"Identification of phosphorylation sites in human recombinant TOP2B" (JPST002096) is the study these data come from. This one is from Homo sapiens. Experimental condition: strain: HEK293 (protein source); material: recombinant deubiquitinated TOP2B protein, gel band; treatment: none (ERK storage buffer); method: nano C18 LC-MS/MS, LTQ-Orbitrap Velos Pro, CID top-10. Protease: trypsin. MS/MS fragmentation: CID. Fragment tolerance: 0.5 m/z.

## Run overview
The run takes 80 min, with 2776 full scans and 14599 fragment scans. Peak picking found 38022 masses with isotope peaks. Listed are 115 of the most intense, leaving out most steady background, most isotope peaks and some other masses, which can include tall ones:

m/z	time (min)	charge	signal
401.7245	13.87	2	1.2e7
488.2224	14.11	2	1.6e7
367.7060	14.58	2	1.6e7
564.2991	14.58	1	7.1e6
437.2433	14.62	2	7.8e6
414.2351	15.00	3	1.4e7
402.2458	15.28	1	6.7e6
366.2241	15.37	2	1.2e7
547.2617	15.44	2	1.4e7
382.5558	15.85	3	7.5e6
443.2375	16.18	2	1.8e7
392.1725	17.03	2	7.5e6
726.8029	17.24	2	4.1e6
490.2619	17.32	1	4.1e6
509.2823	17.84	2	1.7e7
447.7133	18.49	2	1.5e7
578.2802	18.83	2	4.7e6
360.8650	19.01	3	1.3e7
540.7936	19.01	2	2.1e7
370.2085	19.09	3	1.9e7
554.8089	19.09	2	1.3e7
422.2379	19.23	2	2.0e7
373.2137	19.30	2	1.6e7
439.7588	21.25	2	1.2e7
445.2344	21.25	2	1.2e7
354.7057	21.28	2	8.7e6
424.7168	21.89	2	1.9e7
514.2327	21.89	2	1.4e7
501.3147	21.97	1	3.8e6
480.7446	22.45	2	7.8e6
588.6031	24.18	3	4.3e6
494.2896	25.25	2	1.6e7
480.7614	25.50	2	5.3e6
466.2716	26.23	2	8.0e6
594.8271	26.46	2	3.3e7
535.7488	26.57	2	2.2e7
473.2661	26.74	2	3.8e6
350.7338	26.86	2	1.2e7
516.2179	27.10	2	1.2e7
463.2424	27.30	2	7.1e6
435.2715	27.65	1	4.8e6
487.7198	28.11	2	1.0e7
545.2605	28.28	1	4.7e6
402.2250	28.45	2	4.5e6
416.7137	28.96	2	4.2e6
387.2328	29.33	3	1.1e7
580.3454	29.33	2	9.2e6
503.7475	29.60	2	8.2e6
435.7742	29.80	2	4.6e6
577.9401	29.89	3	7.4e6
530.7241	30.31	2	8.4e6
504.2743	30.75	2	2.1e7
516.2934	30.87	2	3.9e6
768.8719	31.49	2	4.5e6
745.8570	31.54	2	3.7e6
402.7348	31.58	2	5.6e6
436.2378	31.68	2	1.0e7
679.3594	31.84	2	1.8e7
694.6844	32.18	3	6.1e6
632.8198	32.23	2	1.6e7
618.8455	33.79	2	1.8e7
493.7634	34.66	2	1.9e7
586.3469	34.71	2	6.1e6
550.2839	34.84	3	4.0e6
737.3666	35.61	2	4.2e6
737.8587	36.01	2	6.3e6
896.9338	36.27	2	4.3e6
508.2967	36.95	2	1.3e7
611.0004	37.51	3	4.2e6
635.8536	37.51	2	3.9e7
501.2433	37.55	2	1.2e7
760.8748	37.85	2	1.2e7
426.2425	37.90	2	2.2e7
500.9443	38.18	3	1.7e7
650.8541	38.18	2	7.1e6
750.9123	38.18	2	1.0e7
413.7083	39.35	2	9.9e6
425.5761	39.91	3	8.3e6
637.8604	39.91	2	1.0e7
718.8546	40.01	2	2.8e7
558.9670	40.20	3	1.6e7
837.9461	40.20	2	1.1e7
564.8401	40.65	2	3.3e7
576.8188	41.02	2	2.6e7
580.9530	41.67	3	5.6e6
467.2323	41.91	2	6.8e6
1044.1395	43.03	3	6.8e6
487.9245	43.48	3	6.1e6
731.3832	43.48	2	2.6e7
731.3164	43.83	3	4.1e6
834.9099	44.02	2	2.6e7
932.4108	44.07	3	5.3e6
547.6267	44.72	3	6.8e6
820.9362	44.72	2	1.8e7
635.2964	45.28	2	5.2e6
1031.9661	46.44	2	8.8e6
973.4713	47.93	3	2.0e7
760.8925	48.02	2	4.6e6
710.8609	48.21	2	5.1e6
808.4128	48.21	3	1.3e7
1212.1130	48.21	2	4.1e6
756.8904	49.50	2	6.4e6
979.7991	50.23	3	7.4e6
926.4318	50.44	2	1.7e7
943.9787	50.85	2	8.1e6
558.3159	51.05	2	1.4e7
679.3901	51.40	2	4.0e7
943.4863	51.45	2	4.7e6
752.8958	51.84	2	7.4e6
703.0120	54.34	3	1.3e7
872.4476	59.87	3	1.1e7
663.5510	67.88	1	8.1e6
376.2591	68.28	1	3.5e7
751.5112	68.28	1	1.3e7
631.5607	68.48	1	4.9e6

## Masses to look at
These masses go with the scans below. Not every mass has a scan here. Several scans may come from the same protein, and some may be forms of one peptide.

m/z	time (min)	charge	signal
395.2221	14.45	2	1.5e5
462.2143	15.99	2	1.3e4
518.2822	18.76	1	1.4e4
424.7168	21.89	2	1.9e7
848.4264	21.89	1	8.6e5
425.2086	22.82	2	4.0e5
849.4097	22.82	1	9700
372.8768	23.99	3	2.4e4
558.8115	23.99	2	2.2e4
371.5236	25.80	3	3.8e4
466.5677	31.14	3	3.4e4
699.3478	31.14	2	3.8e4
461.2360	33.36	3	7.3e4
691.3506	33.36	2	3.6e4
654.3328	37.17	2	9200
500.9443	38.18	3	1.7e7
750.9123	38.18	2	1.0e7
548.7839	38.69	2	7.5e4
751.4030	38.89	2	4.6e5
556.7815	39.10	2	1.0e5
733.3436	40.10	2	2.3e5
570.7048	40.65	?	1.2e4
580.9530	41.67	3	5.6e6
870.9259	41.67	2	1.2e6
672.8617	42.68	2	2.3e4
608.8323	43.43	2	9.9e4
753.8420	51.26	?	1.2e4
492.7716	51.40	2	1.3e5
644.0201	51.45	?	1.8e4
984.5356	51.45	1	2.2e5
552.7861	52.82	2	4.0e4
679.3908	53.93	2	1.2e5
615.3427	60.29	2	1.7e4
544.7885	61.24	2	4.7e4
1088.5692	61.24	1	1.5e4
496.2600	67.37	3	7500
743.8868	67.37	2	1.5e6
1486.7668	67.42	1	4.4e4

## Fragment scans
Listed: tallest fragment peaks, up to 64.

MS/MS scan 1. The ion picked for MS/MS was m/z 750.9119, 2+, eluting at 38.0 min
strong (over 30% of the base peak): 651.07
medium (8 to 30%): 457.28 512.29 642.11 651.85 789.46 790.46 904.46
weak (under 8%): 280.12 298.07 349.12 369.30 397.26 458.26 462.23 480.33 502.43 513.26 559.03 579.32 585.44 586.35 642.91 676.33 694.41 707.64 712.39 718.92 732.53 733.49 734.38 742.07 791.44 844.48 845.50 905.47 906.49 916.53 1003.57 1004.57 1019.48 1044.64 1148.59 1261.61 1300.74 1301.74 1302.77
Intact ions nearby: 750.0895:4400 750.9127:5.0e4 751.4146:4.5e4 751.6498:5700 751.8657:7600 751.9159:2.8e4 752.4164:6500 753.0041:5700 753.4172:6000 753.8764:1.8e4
Top candidate: SIPSLVDGFKPGQR 0.99
What each peak is: y12 2+ (651.07), y7 (789.46), y4 (457.28), y8 (904.46), y7 M+1 (790.46), y12-H2O 2+ (642.11), y9 (1003.57), y8 M+1 (905.47), precursor-H2O 2+ (742.07), y9 M+1 (1004.57), y12 (1300.74), y6 (732.53), y5 (585.44), b7 (712.39), y4 M+1 (458.26), y12 M+1 (1301.74), b10 (1044.64), b9 (916.53), b7-H2O (694.41)

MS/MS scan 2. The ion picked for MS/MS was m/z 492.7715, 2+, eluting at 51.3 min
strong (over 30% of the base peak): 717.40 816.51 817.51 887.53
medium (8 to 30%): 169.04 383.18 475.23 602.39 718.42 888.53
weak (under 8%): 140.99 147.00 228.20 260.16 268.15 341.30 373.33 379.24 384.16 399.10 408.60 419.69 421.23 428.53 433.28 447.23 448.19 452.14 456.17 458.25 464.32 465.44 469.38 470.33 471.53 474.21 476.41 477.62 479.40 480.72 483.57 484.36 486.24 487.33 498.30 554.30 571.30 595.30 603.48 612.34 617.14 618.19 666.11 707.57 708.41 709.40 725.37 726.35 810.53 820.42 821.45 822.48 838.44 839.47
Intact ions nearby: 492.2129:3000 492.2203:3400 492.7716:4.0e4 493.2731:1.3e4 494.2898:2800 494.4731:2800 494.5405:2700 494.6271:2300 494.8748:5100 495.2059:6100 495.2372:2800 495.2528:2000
Top candidate: PAVDDNLLK 0.99
What each peak is: y7 (816.51), y6 (717.40), y8 (887.53), y7 M+1 (817.51), b2 (169.04), y5 (602.39), b4 (383.18), y8 M+1 (888.53), y6 M+1 (718.42), b3 (268.15), b7-NH3 (708.41), y2 (260.16), b8-NH3 (821.45), b7 (725.37), b8 (838.44), y5 M+1 (603.48), a2 (140.99), b7-NH3 M+1 (709.40), b5 (498.30), b4 M+1 (384.16), b8-NH3 M+1 (822.48), b8 M+1 (839.47), b7 M+1 (726.35)

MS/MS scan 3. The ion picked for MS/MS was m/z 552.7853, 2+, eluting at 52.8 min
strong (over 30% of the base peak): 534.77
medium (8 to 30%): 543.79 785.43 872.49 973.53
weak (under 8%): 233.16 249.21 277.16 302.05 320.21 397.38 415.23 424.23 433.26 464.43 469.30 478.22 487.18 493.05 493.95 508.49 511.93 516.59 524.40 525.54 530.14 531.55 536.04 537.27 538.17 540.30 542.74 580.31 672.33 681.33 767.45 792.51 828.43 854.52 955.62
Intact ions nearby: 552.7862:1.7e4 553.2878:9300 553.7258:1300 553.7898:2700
Top candidate: YIFTM[Oxidation]LSTL 0.99
What each peak is: b6 (785.43), precursor-H2O 2+ (543.79), b7 (872.49), b8 (973.53), b5 (672.33), b8-H2O (955.62), y4 (433.26), y2 (233.16), y6 (681.33), y3 (320.21), b2 (277.16), y7 (828.43), b7-H2O (854.52)

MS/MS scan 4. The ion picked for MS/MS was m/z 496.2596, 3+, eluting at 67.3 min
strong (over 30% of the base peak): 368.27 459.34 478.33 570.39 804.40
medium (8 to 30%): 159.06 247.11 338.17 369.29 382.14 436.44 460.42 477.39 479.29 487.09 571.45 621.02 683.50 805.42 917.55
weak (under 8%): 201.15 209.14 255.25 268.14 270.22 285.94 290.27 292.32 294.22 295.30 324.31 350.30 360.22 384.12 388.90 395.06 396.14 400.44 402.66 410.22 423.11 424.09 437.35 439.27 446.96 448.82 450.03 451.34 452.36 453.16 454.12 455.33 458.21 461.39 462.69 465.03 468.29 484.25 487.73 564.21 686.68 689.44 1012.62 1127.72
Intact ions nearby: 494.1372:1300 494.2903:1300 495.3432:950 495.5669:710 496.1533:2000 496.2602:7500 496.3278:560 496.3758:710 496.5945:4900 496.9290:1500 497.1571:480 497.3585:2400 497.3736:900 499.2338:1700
Top candidate: VEPEWYIPIIPM 0.85
What each peak is: y5 (570.39), b6 (804.40), b7 2+ (459.34), y2 (247.11), b6 M+1 (805.42), b10 2+ (621.02), b7 (917.55), immonium W (159.06), y5 M+1 (571.45), y6 (683.50), y3 (360.22), a2 (201.15), b9 (1127.72)

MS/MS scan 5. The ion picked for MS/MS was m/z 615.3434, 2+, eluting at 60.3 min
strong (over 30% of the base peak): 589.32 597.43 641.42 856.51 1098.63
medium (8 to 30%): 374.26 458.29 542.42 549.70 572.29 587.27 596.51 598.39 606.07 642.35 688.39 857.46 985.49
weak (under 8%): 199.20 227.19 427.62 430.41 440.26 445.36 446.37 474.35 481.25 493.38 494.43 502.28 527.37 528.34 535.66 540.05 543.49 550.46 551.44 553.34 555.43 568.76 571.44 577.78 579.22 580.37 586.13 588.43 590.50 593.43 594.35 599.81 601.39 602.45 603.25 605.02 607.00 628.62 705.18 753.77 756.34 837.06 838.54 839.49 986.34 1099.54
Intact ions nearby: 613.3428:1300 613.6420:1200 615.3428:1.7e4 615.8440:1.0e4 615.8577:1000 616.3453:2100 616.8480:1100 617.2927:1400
Top candidate: LLFPAVDDNLL 0.99
What each peak is: b6 (641.42), y5 (589.32), y8 (856.51), b10 (1098.63), b9 (985.49), b3 (374.26), y5-NH3 (572.29), b5 (542.42), y6 (688.39), y8 M+1 (857.46), b6 M+1 (642.35), precursor-H2O 2+ (606.07), b9 M+1 (986.34), y5 M+1 (590.50), y8-NH3 (839.49), y8-H2O (838.54), b5 M+1 (543.49), y4 (474.35), a2 (199.20)

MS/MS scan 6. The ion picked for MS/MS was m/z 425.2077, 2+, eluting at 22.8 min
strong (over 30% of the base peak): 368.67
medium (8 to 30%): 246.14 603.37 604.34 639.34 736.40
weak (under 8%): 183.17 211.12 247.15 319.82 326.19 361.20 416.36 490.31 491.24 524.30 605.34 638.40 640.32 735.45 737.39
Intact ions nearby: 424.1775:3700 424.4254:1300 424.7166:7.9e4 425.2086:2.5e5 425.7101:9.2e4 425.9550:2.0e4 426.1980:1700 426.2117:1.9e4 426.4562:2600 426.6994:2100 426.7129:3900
Top candidate: LPN[Deamidated]YDAR 0.99
What each peak is: y6 2+ (368.67), y2 (246.14), b5 (604.34), y5 (639.34), y6 (736.40), y4 (524.30), b2 (211.12), b5 M+1 (605.34), precursor-H2O 2+ (416.36), a2 (183.17), y3 (361.20), y5 M+1 (640.32), y6 M+1 (737.39), b3 (326.19)

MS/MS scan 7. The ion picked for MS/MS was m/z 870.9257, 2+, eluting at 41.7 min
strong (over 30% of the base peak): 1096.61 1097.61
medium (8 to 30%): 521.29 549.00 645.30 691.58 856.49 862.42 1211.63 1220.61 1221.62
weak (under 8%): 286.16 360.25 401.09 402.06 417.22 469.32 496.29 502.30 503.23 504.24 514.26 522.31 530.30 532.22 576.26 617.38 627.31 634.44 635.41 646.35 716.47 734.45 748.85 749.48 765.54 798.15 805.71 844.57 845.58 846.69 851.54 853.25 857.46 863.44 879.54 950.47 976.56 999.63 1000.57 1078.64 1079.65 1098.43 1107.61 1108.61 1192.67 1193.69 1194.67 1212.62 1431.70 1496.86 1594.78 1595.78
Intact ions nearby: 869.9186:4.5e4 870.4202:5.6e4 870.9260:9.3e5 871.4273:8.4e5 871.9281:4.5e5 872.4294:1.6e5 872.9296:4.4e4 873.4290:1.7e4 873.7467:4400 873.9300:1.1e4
Top candidate: MLDGLDPHPMLPNYK 0.99
What each peak is: y9 (1096.61), y9 M+1 (1097.61), b6 (645.30), b11 (1220.61), y4 (521.29), y12 2+ (691.58), y9 2+ (549.00), y10 (1211.63), b11 M+1 (1221.62), y13 2+ (748.85), b6 M+1 (646.35), y5 (634.44), y10 M+1 (1212.62), y4 M+1 (522.31), b8 (879.54), a5 (502.30), b5 (530.30), y9-H2O (1078.64), b10 (1107.61), y8 (999.63), b6-H2O (627.31), y14 2+ (805.71), y4-NH3 (504.24), b4 (417.22), b10 M+1 (1108.61), b13 (1431.70), b14 M+1 (1595.78), y5 M+1 (635.41), b14 (1594.78), y8 M+1 (1000.57)

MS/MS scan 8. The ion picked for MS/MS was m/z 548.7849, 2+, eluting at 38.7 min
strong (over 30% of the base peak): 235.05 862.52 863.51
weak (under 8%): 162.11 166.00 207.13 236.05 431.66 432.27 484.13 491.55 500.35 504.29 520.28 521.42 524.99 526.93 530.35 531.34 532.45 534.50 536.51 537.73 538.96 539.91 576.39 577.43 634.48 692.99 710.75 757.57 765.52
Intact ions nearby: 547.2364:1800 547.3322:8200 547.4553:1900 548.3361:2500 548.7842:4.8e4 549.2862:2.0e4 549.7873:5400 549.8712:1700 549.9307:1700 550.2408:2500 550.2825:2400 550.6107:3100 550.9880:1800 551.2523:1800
Against scan 7, this peptide measures about 644.28 Da lighter. Recurring here: scan 7's y4. Shifted by that mass: that scan's b8 to 235.05 (b2 here), b11 to 576.39 (b5 here).
Top candidate: PHPMLPNYK 0.99
What each peak is: y7 (862.52), b2 (235.05), y7 M+1 (863.51), y8 2+ (500.35), y4 (521.42), b5 (576.39)

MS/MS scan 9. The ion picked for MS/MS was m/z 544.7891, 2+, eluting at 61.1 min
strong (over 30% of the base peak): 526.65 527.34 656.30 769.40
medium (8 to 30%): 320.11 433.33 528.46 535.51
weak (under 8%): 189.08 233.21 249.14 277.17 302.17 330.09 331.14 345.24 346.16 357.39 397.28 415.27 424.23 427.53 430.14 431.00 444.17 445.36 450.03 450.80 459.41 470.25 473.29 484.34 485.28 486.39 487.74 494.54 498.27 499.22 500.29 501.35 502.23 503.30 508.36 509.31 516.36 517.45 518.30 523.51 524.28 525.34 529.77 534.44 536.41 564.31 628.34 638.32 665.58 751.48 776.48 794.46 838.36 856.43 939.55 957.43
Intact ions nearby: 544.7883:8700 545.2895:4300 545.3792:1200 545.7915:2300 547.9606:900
Against scan 3, this peptide measures about 15.99 Da lighter. Recurring here: that scan's b2, y2, y3 and y4. Shifted by that mass: that scan's b5 to 656.30, b6 to 769.40, b7 to 856.43, b8 to 957.43.
Top candidate: YIFTMLSTL 0.99
What each peak is: b6 (769.40), b5 (656.30), y3 (320.11), precursor-H2O 2+ (535.51), y4 (433.33), y3-H2O (302.17), b4 (525.34), a2 (249.14), y4-H2O (415.27), b5-H2O (638.32), b2 (277.17), b7 (856.43), y5 (564.31), b8-H2O (939.55), b7-H2O (838.36), b6-H2O (751.48), y7-H2O (794.46), b3 (424.23), b8 (957.43), y2 (233.21)

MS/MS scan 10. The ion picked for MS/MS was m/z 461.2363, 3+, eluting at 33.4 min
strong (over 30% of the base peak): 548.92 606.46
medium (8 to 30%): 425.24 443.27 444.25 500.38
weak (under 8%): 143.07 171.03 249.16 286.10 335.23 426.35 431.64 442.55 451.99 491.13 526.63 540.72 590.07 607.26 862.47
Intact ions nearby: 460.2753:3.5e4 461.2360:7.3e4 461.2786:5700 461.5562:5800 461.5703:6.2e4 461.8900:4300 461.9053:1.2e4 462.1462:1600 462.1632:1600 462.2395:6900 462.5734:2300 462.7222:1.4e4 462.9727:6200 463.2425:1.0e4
Compared with scan 7, this peptide measures about 359.15 Da lighter. Shared peaks include scan 7's y9 2+. Moved by the same mass: scan 7's b5 to 171.03 (b2 here), b6 to 286.10 (b3 here).
Top candidate: GLDPHPMLPNYK 0.90
What each peak is: y10 2+ (606.46), y9 2+ (548.92), y8 2+ (500.38), b2 (171.03), a2 (143.07), y11 3+ (442.55), b3 (286.10), y7 (862.47)

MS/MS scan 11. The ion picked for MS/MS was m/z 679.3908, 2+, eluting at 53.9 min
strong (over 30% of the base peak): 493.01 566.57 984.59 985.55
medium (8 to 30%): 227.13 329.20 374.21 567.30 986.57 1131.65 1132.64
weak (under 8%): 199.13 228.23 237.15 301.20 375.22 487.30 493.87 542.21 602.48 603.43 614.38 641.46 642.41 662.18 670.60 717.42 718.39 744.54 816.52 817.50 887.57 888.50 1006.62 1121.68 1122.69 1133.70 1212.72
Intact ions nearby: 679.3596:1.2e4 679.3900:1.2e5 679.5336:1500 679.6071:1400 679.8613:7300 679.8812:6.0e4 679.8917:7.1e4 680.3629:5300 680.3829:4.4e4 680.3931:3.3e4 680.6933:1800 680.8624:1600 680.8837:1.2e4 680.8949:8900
Against scan 5, the neutral mass is about 128.09 Da heavier. Shared peaks include that scan's b3 and b6. Shifted by that mass: scan 5's y4 to 602.48 (y5 here), y5 to 717.42 (y6 here), y6 to 816.52 (y7 here), y8 to 984.59 (y9 here).
Top candidate: LLFPAVDDNLLK 0.99
What each peak is: y10 2+ (566.57), y9 (984.59), y9 2+ (493.01), b3 (374.21), y10 (1131.65), b2 (227.13), b6 (641.46), y6 (717.42), y8 (887.57), a2 (199.13), y7 (816.52), b3 M+1 (375.22), b6 M+1 (642.41), y5 (602.48)

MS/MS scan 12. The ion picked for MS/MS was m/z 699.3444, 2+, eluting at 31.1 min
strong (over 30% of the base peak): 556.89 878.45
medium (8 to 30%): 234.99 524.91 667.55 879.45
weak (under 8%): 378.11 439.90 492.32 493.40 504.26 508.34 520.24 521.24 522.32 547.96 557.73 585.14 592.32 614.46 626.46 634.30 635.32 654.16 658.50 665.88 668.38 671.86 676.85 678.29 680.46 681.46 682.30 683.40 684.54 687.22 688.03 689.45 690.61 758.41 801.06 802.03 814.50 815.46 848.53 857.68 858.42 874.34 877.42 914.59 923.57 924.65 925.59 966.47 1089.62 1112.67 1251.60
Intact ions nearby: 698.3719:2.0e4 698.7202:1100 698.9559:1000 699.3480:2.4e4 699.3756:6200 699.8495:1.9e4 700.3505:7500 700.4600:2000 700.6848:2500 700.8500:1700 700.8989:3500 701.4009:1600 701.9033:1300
Compared with scan 10, the neutral mass is about 15.99 Da heavier. Shifted by that mass, divided by the ion's charge: scan 10's y7 to 878.45, y8 2+ to 508.34, y9 2+ to 556.89, y10 2+ to 614.46.
Top candidate: GLDPHPM[Oxidation]LPNYK 0.99
What each peak is: y9 2+ (556.89), y7 (878.45), y7 M+1 (879.45), y4 (521.24), b5 (520.24), y8 2+ (508.34), y10 2+ (614.46), b8 (877.42), a5 (492.32), y7 2+ (439.90), precursor-H2O 2+ (690.61), y4 M+1 (522.32)

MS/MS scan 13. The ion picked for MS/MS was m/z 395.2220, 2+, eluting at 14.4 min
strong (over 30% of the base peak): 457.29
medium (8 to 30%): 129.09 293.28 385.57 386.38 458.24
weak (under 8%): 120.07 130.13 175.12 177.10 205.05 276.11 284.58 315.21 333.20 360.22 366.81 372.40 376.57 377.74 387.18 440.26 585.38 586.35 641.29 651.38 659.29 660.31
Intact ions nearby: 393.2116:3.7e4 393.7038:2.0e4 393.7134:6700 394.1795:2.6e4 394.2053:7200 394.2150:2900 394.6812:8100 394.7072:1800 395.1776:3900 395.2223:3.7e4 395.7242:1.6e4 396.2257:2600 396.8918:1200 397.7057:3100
Top candidate: GFKPGQR 0.99
What each peak is: y4 (457.29), y5 2+ (293.28), y4 M+1 (458.24), y5 (585.38), a2 (177.10), b3-H2O (315.21), y3 (360.22), y5 M+1 (586.35), y1 (175.12)

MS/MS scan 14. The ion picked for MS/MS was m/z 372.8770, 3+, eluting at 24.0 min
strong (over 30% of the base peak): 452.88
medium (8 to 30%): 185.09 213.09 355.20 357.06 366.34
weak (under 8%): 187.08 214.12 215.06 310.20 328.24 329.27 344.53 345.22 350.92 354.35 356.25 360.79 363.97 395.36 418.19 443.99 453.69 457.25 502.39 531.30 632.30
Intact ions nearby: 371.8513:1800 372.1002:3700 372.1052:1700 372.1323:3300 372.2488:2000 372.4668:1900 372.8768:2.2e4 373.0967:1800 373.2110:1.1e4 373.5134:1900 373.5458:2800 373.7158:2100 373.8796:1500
Top candidate: LVDGFKPGQR 0.99
What each peak is: y8 2+ (452.88), a2 (185.09), b2 (213.09), y9 2+ (502.39), y7 2+ (395.36)

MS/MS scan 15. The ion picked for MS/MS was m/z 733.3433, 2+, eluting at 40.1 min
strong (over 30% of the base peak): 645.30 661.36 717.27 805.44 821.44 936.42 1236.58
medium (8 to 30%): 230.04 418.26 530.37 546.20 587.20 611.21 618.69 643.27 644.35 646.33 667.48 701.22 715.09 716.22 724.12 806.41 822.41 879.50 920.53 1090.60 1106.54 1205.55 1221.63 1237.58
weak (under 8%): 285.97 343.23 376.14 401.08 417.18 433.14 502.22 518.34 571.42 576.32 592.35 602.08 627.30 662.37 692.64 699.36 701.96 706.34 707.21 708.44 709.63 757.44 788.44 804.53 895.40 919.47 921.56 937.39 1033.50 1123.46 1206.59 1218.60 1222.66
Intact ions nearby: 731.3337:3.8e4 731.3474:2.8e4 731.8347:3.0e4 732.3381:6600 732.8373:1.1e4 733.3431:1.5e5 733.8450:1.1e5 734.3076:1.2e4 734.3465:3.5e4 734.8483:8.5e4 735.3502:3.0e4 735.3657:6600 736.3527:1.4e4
Top candidate: M[Oxidation]LDGLDPHPMLPN 0.90; MLDGLDPHPM[Oxidation]LPN 0.10
Same sequence; the site is what is uncertain.
What each peak is for the first candidate: b11 (1236.58), y7 (805.44), b6 (661.36), b11 M+1 (1237.58), y8 (920.53), b6-H2O (643.27), y11 (1205.55), y7 M+1 (806.41), y2 (230.04), precursor-H2O 2+ (724.12), y10 (1090.60), b12 2+ (667.48), b5 (546.20), b11-H2O (1218.60), b10 (1123.46), y8 M+1 (921.56), b8 (895.40), b4 (433.14), y9 (1033.50), y11 M+1 (1206.59), b3 (376.14), y5 (571.42), y3 (343.23), b6 M+1 (662.37), y7-NH3 (788.44), a5 (518.34), y6 (708.44)

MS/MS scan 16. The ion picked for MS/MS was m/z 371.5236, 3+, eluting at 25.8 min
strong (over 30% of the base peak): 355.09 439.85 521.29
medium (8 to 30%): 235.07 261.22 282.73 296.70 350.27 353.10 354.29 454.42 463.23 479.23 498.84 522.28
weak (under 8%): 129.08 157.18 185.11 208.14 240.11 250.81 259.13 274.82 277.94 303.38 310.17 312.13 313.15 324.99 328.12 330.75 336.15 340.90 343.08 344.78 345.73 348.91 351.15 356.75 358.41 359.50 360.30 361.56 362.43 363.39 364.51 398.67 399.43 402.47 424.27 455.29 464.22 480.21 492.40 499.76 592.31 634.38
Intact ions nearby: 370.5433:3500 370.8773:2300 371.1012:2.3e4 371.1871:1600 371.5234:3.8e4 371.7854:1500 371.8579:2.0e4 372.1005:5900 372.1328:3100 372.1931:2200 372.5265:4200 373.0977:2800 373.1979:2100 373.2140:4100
Relative to scan 8, the neutral mass is about 15.99 Da heavier. Shared peaks include scan 8's b2 and y4. Shifted by that mass: scan 8's b5 to 592.31.
Top candidate: PHPM[Oxidation]LPNYK 0.99
What each peak is: y7 2+ (439.85), y4 (521.29), b4 (479.23), b2 (235.07), y4 2+ (261.22), b5 2+ (296.70), y4 M+1 (522.28), b5 (592.31), b4 2+ (240.11), b4 M+1 (480.21), y5 (634.38), y3 (424.27)

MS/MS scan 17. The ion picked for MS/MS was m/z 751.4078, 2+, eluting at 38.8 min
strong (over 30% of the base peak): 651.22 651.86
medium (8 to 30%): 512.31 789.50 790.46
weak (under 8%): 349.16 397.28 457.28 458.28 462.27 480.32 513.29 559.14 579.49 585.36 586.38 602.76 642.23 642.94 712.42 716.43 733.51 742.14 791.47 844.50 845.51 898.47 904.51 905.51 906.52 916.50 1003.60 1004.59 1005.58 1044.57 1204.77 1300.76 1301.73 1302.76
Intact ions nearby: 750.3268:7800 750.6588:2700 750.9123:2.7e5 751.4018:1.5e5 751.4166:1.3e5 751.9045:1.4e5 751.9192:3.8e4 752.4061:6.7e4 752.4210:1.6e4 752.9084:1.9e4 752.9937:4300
Against scan 1, the neutral mass is about 0.99 Da heavier. Shared peaks include that scan's b7, b9, b10 and y12 2+.
Top candidate: SIPSLVDGFKPGQ[Deamidated]R 0.95
What each peak is: y12 2+ (651.22), y7 (790.46), y8 (905.51), y4 (458.28), y9 (1004.59), y12 (1301.73), y7 M+1 (791.47), y8 M+1 (906.52), y12 M+1 (1302.76), y9 M+1 (1005.58), b7 (712.42), b10 (1044.57), b9 (916.50), b5-H2O (480.32), b9-H2O (898.47)

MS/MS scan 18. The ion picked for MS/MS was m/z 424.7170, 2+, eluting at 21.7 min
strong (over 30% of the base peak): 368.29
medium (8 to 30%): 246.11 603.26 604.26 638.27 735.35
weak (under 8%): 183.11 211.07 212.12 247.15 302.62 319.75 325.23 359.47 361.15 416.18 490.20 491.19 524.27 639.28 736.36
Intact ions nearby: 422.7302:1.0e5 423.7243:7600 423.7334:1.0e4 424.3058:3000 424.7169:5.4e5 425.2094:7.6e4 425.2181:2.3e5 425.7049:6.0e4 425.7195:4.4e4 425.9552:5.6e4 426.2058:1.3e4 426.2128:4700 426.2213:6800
Against scan 6, the neutral mass is about 0.98 Da lighter. Recurring here: that scan's b2, y2, y3, y4 and y6 2+.
Top candidate: LPNYDAR 0.99
What each peak is: y6 2+ (368.29), y2 (246.11), b5 (603.26), y5 (638.27), b5 M+1 (604.26), y6 (735.35), y5 M+1 (639.28), y4 (524.27), b2 (211.07), y3 (361.15), y5 2+ (319.75), y6 M+1 (736.36), a2 (183.11), b3 (325.23)

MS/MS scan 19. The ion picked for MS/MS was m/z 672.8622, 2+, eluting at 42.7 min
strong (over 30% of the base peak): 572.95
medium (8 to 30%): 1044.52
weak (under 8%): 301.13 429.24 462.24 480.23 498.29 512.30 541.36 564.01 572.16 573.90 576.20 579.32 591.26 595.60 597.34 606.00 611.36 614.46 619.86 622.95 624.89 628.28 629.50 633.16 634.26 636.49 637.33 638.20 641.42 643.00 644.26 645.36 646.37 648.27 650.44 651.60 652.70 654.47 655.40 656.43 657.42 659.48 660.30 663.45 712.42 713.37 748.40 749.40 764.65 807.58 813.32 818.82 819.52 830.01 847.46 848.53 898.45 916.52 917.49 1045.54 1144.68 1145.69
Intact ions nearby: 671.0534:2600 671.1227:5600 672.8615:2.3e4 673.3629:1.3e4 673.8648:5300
Relative to scan 1, the neutral mass is about 156.10 Da lighter. The peaks in common include scan 1's b9 and b10. Moved by the same mass: that scan's y4 to 301.13 (y3 here), y5 to 429.24 (y4 here), y8 to 748.40 (y7 here), y9 to 847.46 (y8 here), y12 to 1144.68 (y11 here).
Top candidate: SIPSLVDGFKPGQ 0.99
What each peak is: y11 2+ (572.95), b10 (1044.52), y7 (748.40), y8 (847.46), y3 (301.13), y4 (429.24), b9 (916.52), y11 (1144.68), y8 M+1 (848.53), b10 M+1 (1045.54), b5-H2O (480.23), y11 M+1 (1145.69), y7 M+1 (749.40), b6 (597.34), b9-H2O (898.45), b9 M+1 (917.49)

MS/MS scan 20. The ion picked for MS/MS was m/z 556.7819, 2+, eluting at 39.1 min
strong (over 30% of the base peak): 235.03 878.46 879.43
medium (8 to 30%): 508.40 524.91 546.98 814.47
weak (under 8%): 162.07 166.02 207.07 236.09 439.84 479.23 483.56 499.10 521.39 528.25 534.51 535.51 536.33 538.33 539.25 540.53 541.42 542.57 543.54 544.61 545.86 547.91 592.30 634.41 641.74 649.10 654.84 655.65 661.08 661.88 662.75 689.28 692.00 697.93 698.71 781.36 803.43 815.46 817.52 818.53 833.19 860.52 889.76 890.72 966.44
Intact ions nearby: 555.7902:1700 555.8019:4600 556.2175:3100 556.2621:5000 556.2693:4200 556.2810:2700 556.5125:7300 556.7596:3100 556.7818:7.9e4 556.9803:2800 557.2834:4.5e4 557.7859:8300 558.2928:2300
Same neutral mass as scan 16, at another charge, but 13 min later. Recurring here: scan 16's b2, b5, y4 and y7 2+.
Top candidate: PHPM[Oxidation]LPNYK 0.99
What each peak is: y7 (878.46), b2 (235.03), y7 M+1 (879.43), y8 2+ (508.40), y7 2+ (439.84), y4 (521.39), b5 (592.30), a2 (207.07)

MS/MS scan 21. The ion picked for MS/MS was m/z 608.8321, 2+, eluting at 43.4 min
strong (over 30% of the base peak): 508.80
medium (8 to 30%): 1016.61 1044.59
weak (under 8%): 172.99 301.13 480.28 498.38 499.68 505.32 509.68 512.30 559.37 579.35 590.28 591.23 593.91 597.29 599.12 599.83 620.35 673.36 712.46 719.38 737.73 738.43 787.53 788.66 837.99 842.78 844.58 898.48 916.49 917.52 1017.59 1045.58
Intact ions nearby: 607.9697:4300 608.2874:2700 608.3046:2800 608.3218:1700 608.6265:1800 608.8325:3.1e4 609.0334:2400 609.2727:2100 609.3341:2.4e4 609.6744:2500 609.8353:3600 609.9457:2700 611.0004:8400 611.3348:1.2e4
Relative to scan 19, the neutral mass is about 128.06 Da lighter. Recurring here: scan 19's b6, b9 and b10. Shifted by that mass, divided by the ion's charge: scan 19's y4 to 301.13 (y3 here), y7 to 620.35 (y6 here), y8 to 719.38 (y7 here), y11 to 1016.61 (y10 here), y11 2+ to 508.80 (y10 2+ here).
Top candidate: SIPSLVDGFKPG 0.99
What each peak is: y10 2+ (508.80), b10 (1044.59), y10 (1016.61), b10 M+1 (1045.58), b9 (916.49), y3 (301.13), b6 (597.29), y7 (719.38), b9-H2O (898.48), y10 M+1 (1017.59), y5 (505.32), y6 (620.35), b9 M+1 (917.52)

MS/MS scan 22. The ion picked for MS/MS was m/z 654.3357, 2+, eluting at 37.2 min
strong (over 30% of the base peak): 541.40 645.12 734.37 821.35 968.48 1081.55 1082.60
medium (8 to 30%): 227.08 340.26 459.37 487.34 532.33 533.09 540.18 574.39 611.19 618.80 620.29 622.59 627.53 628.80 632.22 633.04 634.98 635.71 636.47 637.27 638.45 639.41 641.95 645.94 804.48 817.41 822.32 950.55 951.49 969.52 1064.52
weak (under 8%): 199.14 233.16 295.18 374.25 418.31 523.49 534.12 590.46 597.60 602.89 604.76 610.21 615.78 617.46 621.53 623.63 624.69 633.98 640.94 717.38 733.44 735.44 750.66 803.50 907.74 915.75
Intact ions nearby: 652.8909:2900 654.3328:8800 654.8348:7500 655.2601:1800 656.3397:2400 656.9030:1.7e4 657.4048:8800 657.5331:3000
Top candidate: LILFSNSDNER 0.99
What each peak is: y7 (821.35), y9 2+ (541.40), y8 (968.48), y9 (1081.55), precursor-H2O 2+ (645.12), y6 (734.37), y9 M+1 (1082.60), b3 (340.26), y8 M+1 (969.52), y7 M+1 (822.32), y5 (620.29), b2 (227.08), a4 (459.37), b4 (487.34), b5 (574.39), y9-NH3 (1064.52), y3 (418.31), a2 (199.14), y6 M+1 (735.44), y6-NH3 (717.38)

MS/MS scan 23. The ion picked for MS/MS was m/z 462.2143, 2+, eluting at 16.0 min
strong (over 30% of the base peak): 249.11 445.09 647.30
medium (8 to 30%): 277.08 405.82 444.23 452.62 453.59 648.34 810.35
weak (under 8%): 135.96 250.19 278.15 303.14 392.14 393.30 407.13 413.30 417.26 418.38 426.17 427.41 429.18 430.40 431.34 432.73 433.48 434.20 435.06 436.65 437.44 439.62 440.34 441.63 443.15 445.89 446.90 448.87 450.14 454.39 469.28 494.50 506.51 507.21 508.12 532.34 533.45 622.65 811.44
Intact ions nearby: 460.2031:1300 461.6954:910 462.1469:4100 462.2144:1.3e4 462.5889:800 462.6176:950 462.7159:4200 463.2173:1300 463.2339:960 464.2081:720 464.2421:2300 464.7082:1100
Top candidate: LYDDNQR 0.98
What each peak is: y5 (647.30), a2 (249.11), y5 M+1 (648.34), b2 (277.08), y6 (810.35), y6 2+ (405.82), y4 (532.34), immonium Y (135.96), b3 (392.14), y3 (417.26), y6 M+1 (811.44), b4 (507.21), y3 M+1 (418.38), y4 M+1 (533.45), y2 (303.14), b3 M+1 (393.30)

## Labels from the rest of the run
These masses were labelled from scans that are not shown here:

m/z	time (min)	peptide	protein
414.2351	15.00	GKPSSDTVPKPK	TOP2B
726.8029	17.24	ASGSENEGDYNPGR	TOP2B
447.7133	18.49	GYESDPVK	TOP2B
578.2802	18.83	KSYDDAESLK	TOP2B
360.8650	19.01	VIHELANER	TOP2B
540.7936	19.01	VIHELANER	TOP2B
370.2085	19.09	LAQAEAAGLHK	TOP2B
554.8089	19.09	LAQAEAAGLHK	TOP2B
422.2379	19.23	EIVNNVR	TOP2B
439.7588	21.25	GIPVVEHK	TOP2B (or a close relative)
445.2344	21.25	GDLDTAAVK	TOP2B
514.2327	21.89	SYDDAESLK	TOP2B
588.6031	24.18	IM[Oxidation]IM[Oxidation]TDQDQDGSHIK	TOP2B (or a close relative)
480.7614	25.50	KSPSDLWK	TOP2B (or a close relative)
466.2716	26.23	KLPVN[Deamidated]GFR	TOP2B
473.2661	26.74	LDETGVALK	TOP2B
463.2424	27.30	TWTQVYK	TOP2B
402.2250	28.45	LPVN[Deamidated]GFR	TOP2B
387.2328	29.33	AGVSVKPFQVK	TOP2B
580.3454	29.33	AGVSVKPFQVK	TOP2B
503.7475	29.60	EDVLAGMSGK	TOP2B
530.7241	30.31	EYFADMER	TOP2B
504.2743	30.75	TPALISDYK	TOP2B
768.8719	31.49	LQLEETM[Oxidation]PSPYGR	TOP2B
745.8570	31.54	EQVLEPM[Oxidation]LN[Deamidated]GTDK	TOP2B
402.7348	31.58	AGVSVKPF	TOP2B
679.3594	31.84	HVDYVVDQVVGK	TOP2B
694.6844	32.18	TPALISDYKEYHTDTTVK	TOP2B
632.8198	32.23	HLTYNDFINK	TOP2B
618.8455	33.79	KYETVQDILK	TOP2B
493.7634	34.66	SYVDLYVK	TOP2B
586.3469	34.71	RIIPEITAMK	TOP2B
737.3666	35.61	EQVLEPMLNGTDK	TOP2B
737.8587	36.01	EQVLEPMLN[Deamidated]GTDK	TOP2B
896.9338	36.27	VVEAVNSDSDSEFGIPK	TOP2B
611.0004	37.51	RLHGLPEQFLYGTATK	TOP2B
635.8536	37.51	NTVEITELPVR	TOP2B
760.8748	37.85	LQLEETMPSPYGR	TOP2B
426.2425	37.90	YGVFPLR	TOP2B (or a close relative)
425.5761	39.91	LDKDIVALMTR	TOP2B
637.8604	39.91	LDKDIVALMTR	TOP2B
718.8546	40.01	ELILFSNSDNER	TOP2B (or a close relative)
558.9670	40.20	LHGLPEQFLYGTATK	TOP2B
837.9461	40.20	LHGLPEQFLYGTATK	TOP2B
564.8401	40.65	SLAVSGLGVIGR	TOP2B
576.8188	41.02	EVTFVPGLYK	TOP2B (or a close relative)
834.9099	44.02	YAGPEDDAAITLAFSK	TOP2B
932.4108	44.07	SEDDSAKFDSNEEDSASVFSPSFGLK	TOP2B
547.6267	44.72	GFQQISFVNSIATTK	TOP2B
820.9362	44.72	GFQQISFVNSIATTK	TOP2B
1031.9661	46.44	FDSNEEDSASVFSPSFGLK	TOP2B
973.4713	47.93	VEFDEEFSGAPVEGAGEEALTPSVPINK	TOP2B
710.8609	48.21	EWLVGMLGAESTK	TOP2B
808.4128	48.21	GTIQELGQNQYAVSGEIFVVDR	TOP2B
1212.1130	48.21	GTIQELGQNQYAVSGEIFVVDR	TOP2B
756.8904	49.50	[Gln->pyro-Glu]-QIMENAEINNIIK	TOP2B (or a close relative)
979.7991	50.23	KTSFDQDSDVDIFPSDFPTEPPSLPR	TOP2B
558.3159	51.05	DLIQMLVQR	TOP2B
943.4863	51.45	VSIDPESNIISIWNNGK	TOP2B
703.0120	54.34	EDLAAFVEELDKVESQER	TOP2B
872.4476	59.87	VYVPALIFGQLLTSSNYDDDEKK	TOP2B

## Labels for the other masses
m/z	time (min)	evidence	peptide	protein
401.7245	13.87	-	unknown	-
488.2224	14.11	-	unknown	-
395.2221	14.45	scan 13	GFKPGQR	TOP2B
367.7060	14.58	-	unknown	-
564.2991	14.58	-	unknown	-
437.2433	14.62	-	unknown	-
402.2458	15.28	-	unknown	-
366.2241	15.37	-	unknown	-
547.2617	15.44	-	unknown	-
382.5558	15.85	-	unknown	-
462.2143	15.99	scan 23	LYDDNQR	TOP2B (or a close relative)
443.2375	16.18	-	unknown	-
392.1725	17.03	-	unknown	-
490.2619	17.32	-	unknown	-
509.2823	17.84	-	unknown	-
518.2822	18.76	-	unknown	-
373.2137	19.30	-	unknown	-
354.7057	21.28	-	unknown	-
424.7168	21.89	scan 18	LPNYDAR	TOP2B
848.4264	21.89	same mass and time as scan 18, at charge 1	LPNYDAR	TOP2B
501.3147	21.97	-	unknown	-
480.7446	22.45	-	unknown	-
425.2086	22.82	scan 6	LPN[Deamidated]YDAR	TOP2B
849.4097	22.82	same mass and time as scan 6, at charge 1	LPN[Deamidated]YDAR	TOP2B
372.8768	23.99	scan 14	LVDGFKPGQR	TOP2B
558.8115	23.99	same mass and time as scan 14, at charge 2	LVDGFKPGQR	TOP2B
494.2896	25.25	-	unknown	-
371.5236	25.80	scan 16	PHPM[Oxidation]LPNYK	TOP2B
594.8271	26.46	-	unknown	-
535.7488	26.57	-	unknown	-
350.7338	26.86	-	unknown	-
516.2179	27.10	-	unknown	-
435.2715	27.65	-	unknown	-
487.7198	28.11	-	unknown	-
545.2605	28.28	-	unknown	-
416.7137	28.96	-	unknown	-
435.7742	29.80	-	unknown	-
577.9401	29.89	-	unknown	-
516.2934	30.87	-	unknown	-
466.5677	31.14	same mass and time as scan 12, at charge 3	GLDPHPM[Oxidation]LPNYK	TOP2B
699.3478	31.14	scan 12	GLDPHPM[Oxidation]LPNYK	TOP2B
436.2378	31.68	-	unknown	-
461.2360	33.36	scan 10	GLDPHPMLPNYK	TOP2B
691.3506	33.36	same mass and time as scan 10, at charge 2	GLDPHPMLPNYK	TOP2B
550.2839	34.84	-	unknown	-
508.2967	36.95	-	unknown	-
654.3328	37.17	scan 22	LILFSNSDNER	TOP2B (or a close relative)
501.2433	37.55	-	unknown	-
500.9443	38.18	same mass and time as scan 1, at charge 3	SIPSLVDGFKPGQR	TOP2B
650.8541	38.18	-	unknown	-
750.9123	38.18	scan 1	SIPSLVDGFKPGQR	TOP2B
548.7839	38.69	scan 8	PHPMLPNYK	TOP2B
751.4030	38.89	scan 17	SIPSLVDGFKPGQ[Deamidated]R	TOP2B
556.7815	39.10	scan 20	PHPM[Oxidation]LPNYK	TOP2B
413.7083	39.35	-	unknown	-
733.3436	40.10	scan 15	M[Oxidation]LDGLDPHPMLPN (site uncertain)	TOP2B
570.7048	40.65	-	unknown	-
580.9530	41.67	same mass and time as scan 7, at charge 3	MLDGLDPHPMLPNYK	TOP2B
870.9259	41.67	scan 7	MLDGLDPHPMLPNYK	TOP2B
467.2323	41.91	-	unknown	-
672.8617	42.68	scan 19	SIPSLVDGFKPGQ	TOP2B
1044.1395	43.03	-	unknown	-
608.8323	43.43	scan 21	SIPSLVDGFKPG	TOP2B
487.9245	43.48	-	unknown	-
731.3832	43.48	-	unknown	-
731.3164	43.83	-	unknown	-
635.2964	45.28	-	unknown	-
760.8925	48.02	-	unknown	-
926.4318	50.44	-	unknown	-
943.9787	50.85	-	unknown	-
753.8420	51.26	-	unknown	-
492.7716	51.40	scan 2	PAVDDNLLK	TOP2B
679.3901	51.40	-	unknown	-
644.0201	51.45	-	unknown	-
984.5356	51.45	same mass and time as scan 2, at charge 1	PAVDDNLLK	TOP2B
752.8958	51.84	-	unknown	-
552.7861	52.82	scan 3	YIFTM[Oxidation]LSTL	TOP2B
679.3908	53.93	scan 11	LLFPAVDDNLLK	TOP2B
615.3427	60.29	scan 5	LLFPAVDDNLL	TOP2B
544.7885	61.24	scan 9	YIFTMLSTL	TOP2B
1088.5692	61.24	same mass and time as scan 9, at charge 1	YIFTMLSTL	TOP2B
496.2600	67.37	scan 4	VEPEWYIPIIPM	TOP2B (or a close relative)
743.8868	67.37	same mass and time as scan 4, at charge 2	VEPEWYIPIIPM	TOP2B (or a close relative)
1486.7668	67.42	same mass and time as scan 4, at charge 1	VEPEWYIPIIPM	TOP2B (or a close relative)
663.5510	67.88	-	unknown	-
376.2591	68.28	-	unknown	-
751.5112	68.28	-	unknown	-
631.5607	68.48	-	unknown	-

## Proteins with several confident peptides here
- Scans 1, 2, 3, 4, 5, 6, 7, 8, 9, 10, 11, 12, 13, 14, 15, 16, 17, 18, 19, 20, 21, 22 and 23: 17 peptides of DNA topoisomerase 2-beta (TOP2B, Q02880). These scans cover residues 724-748, 826-834, 837-848, 850-868, 885-891 and 900-914 of its 1626 residues. 3 of the peptides could also come from a close relative.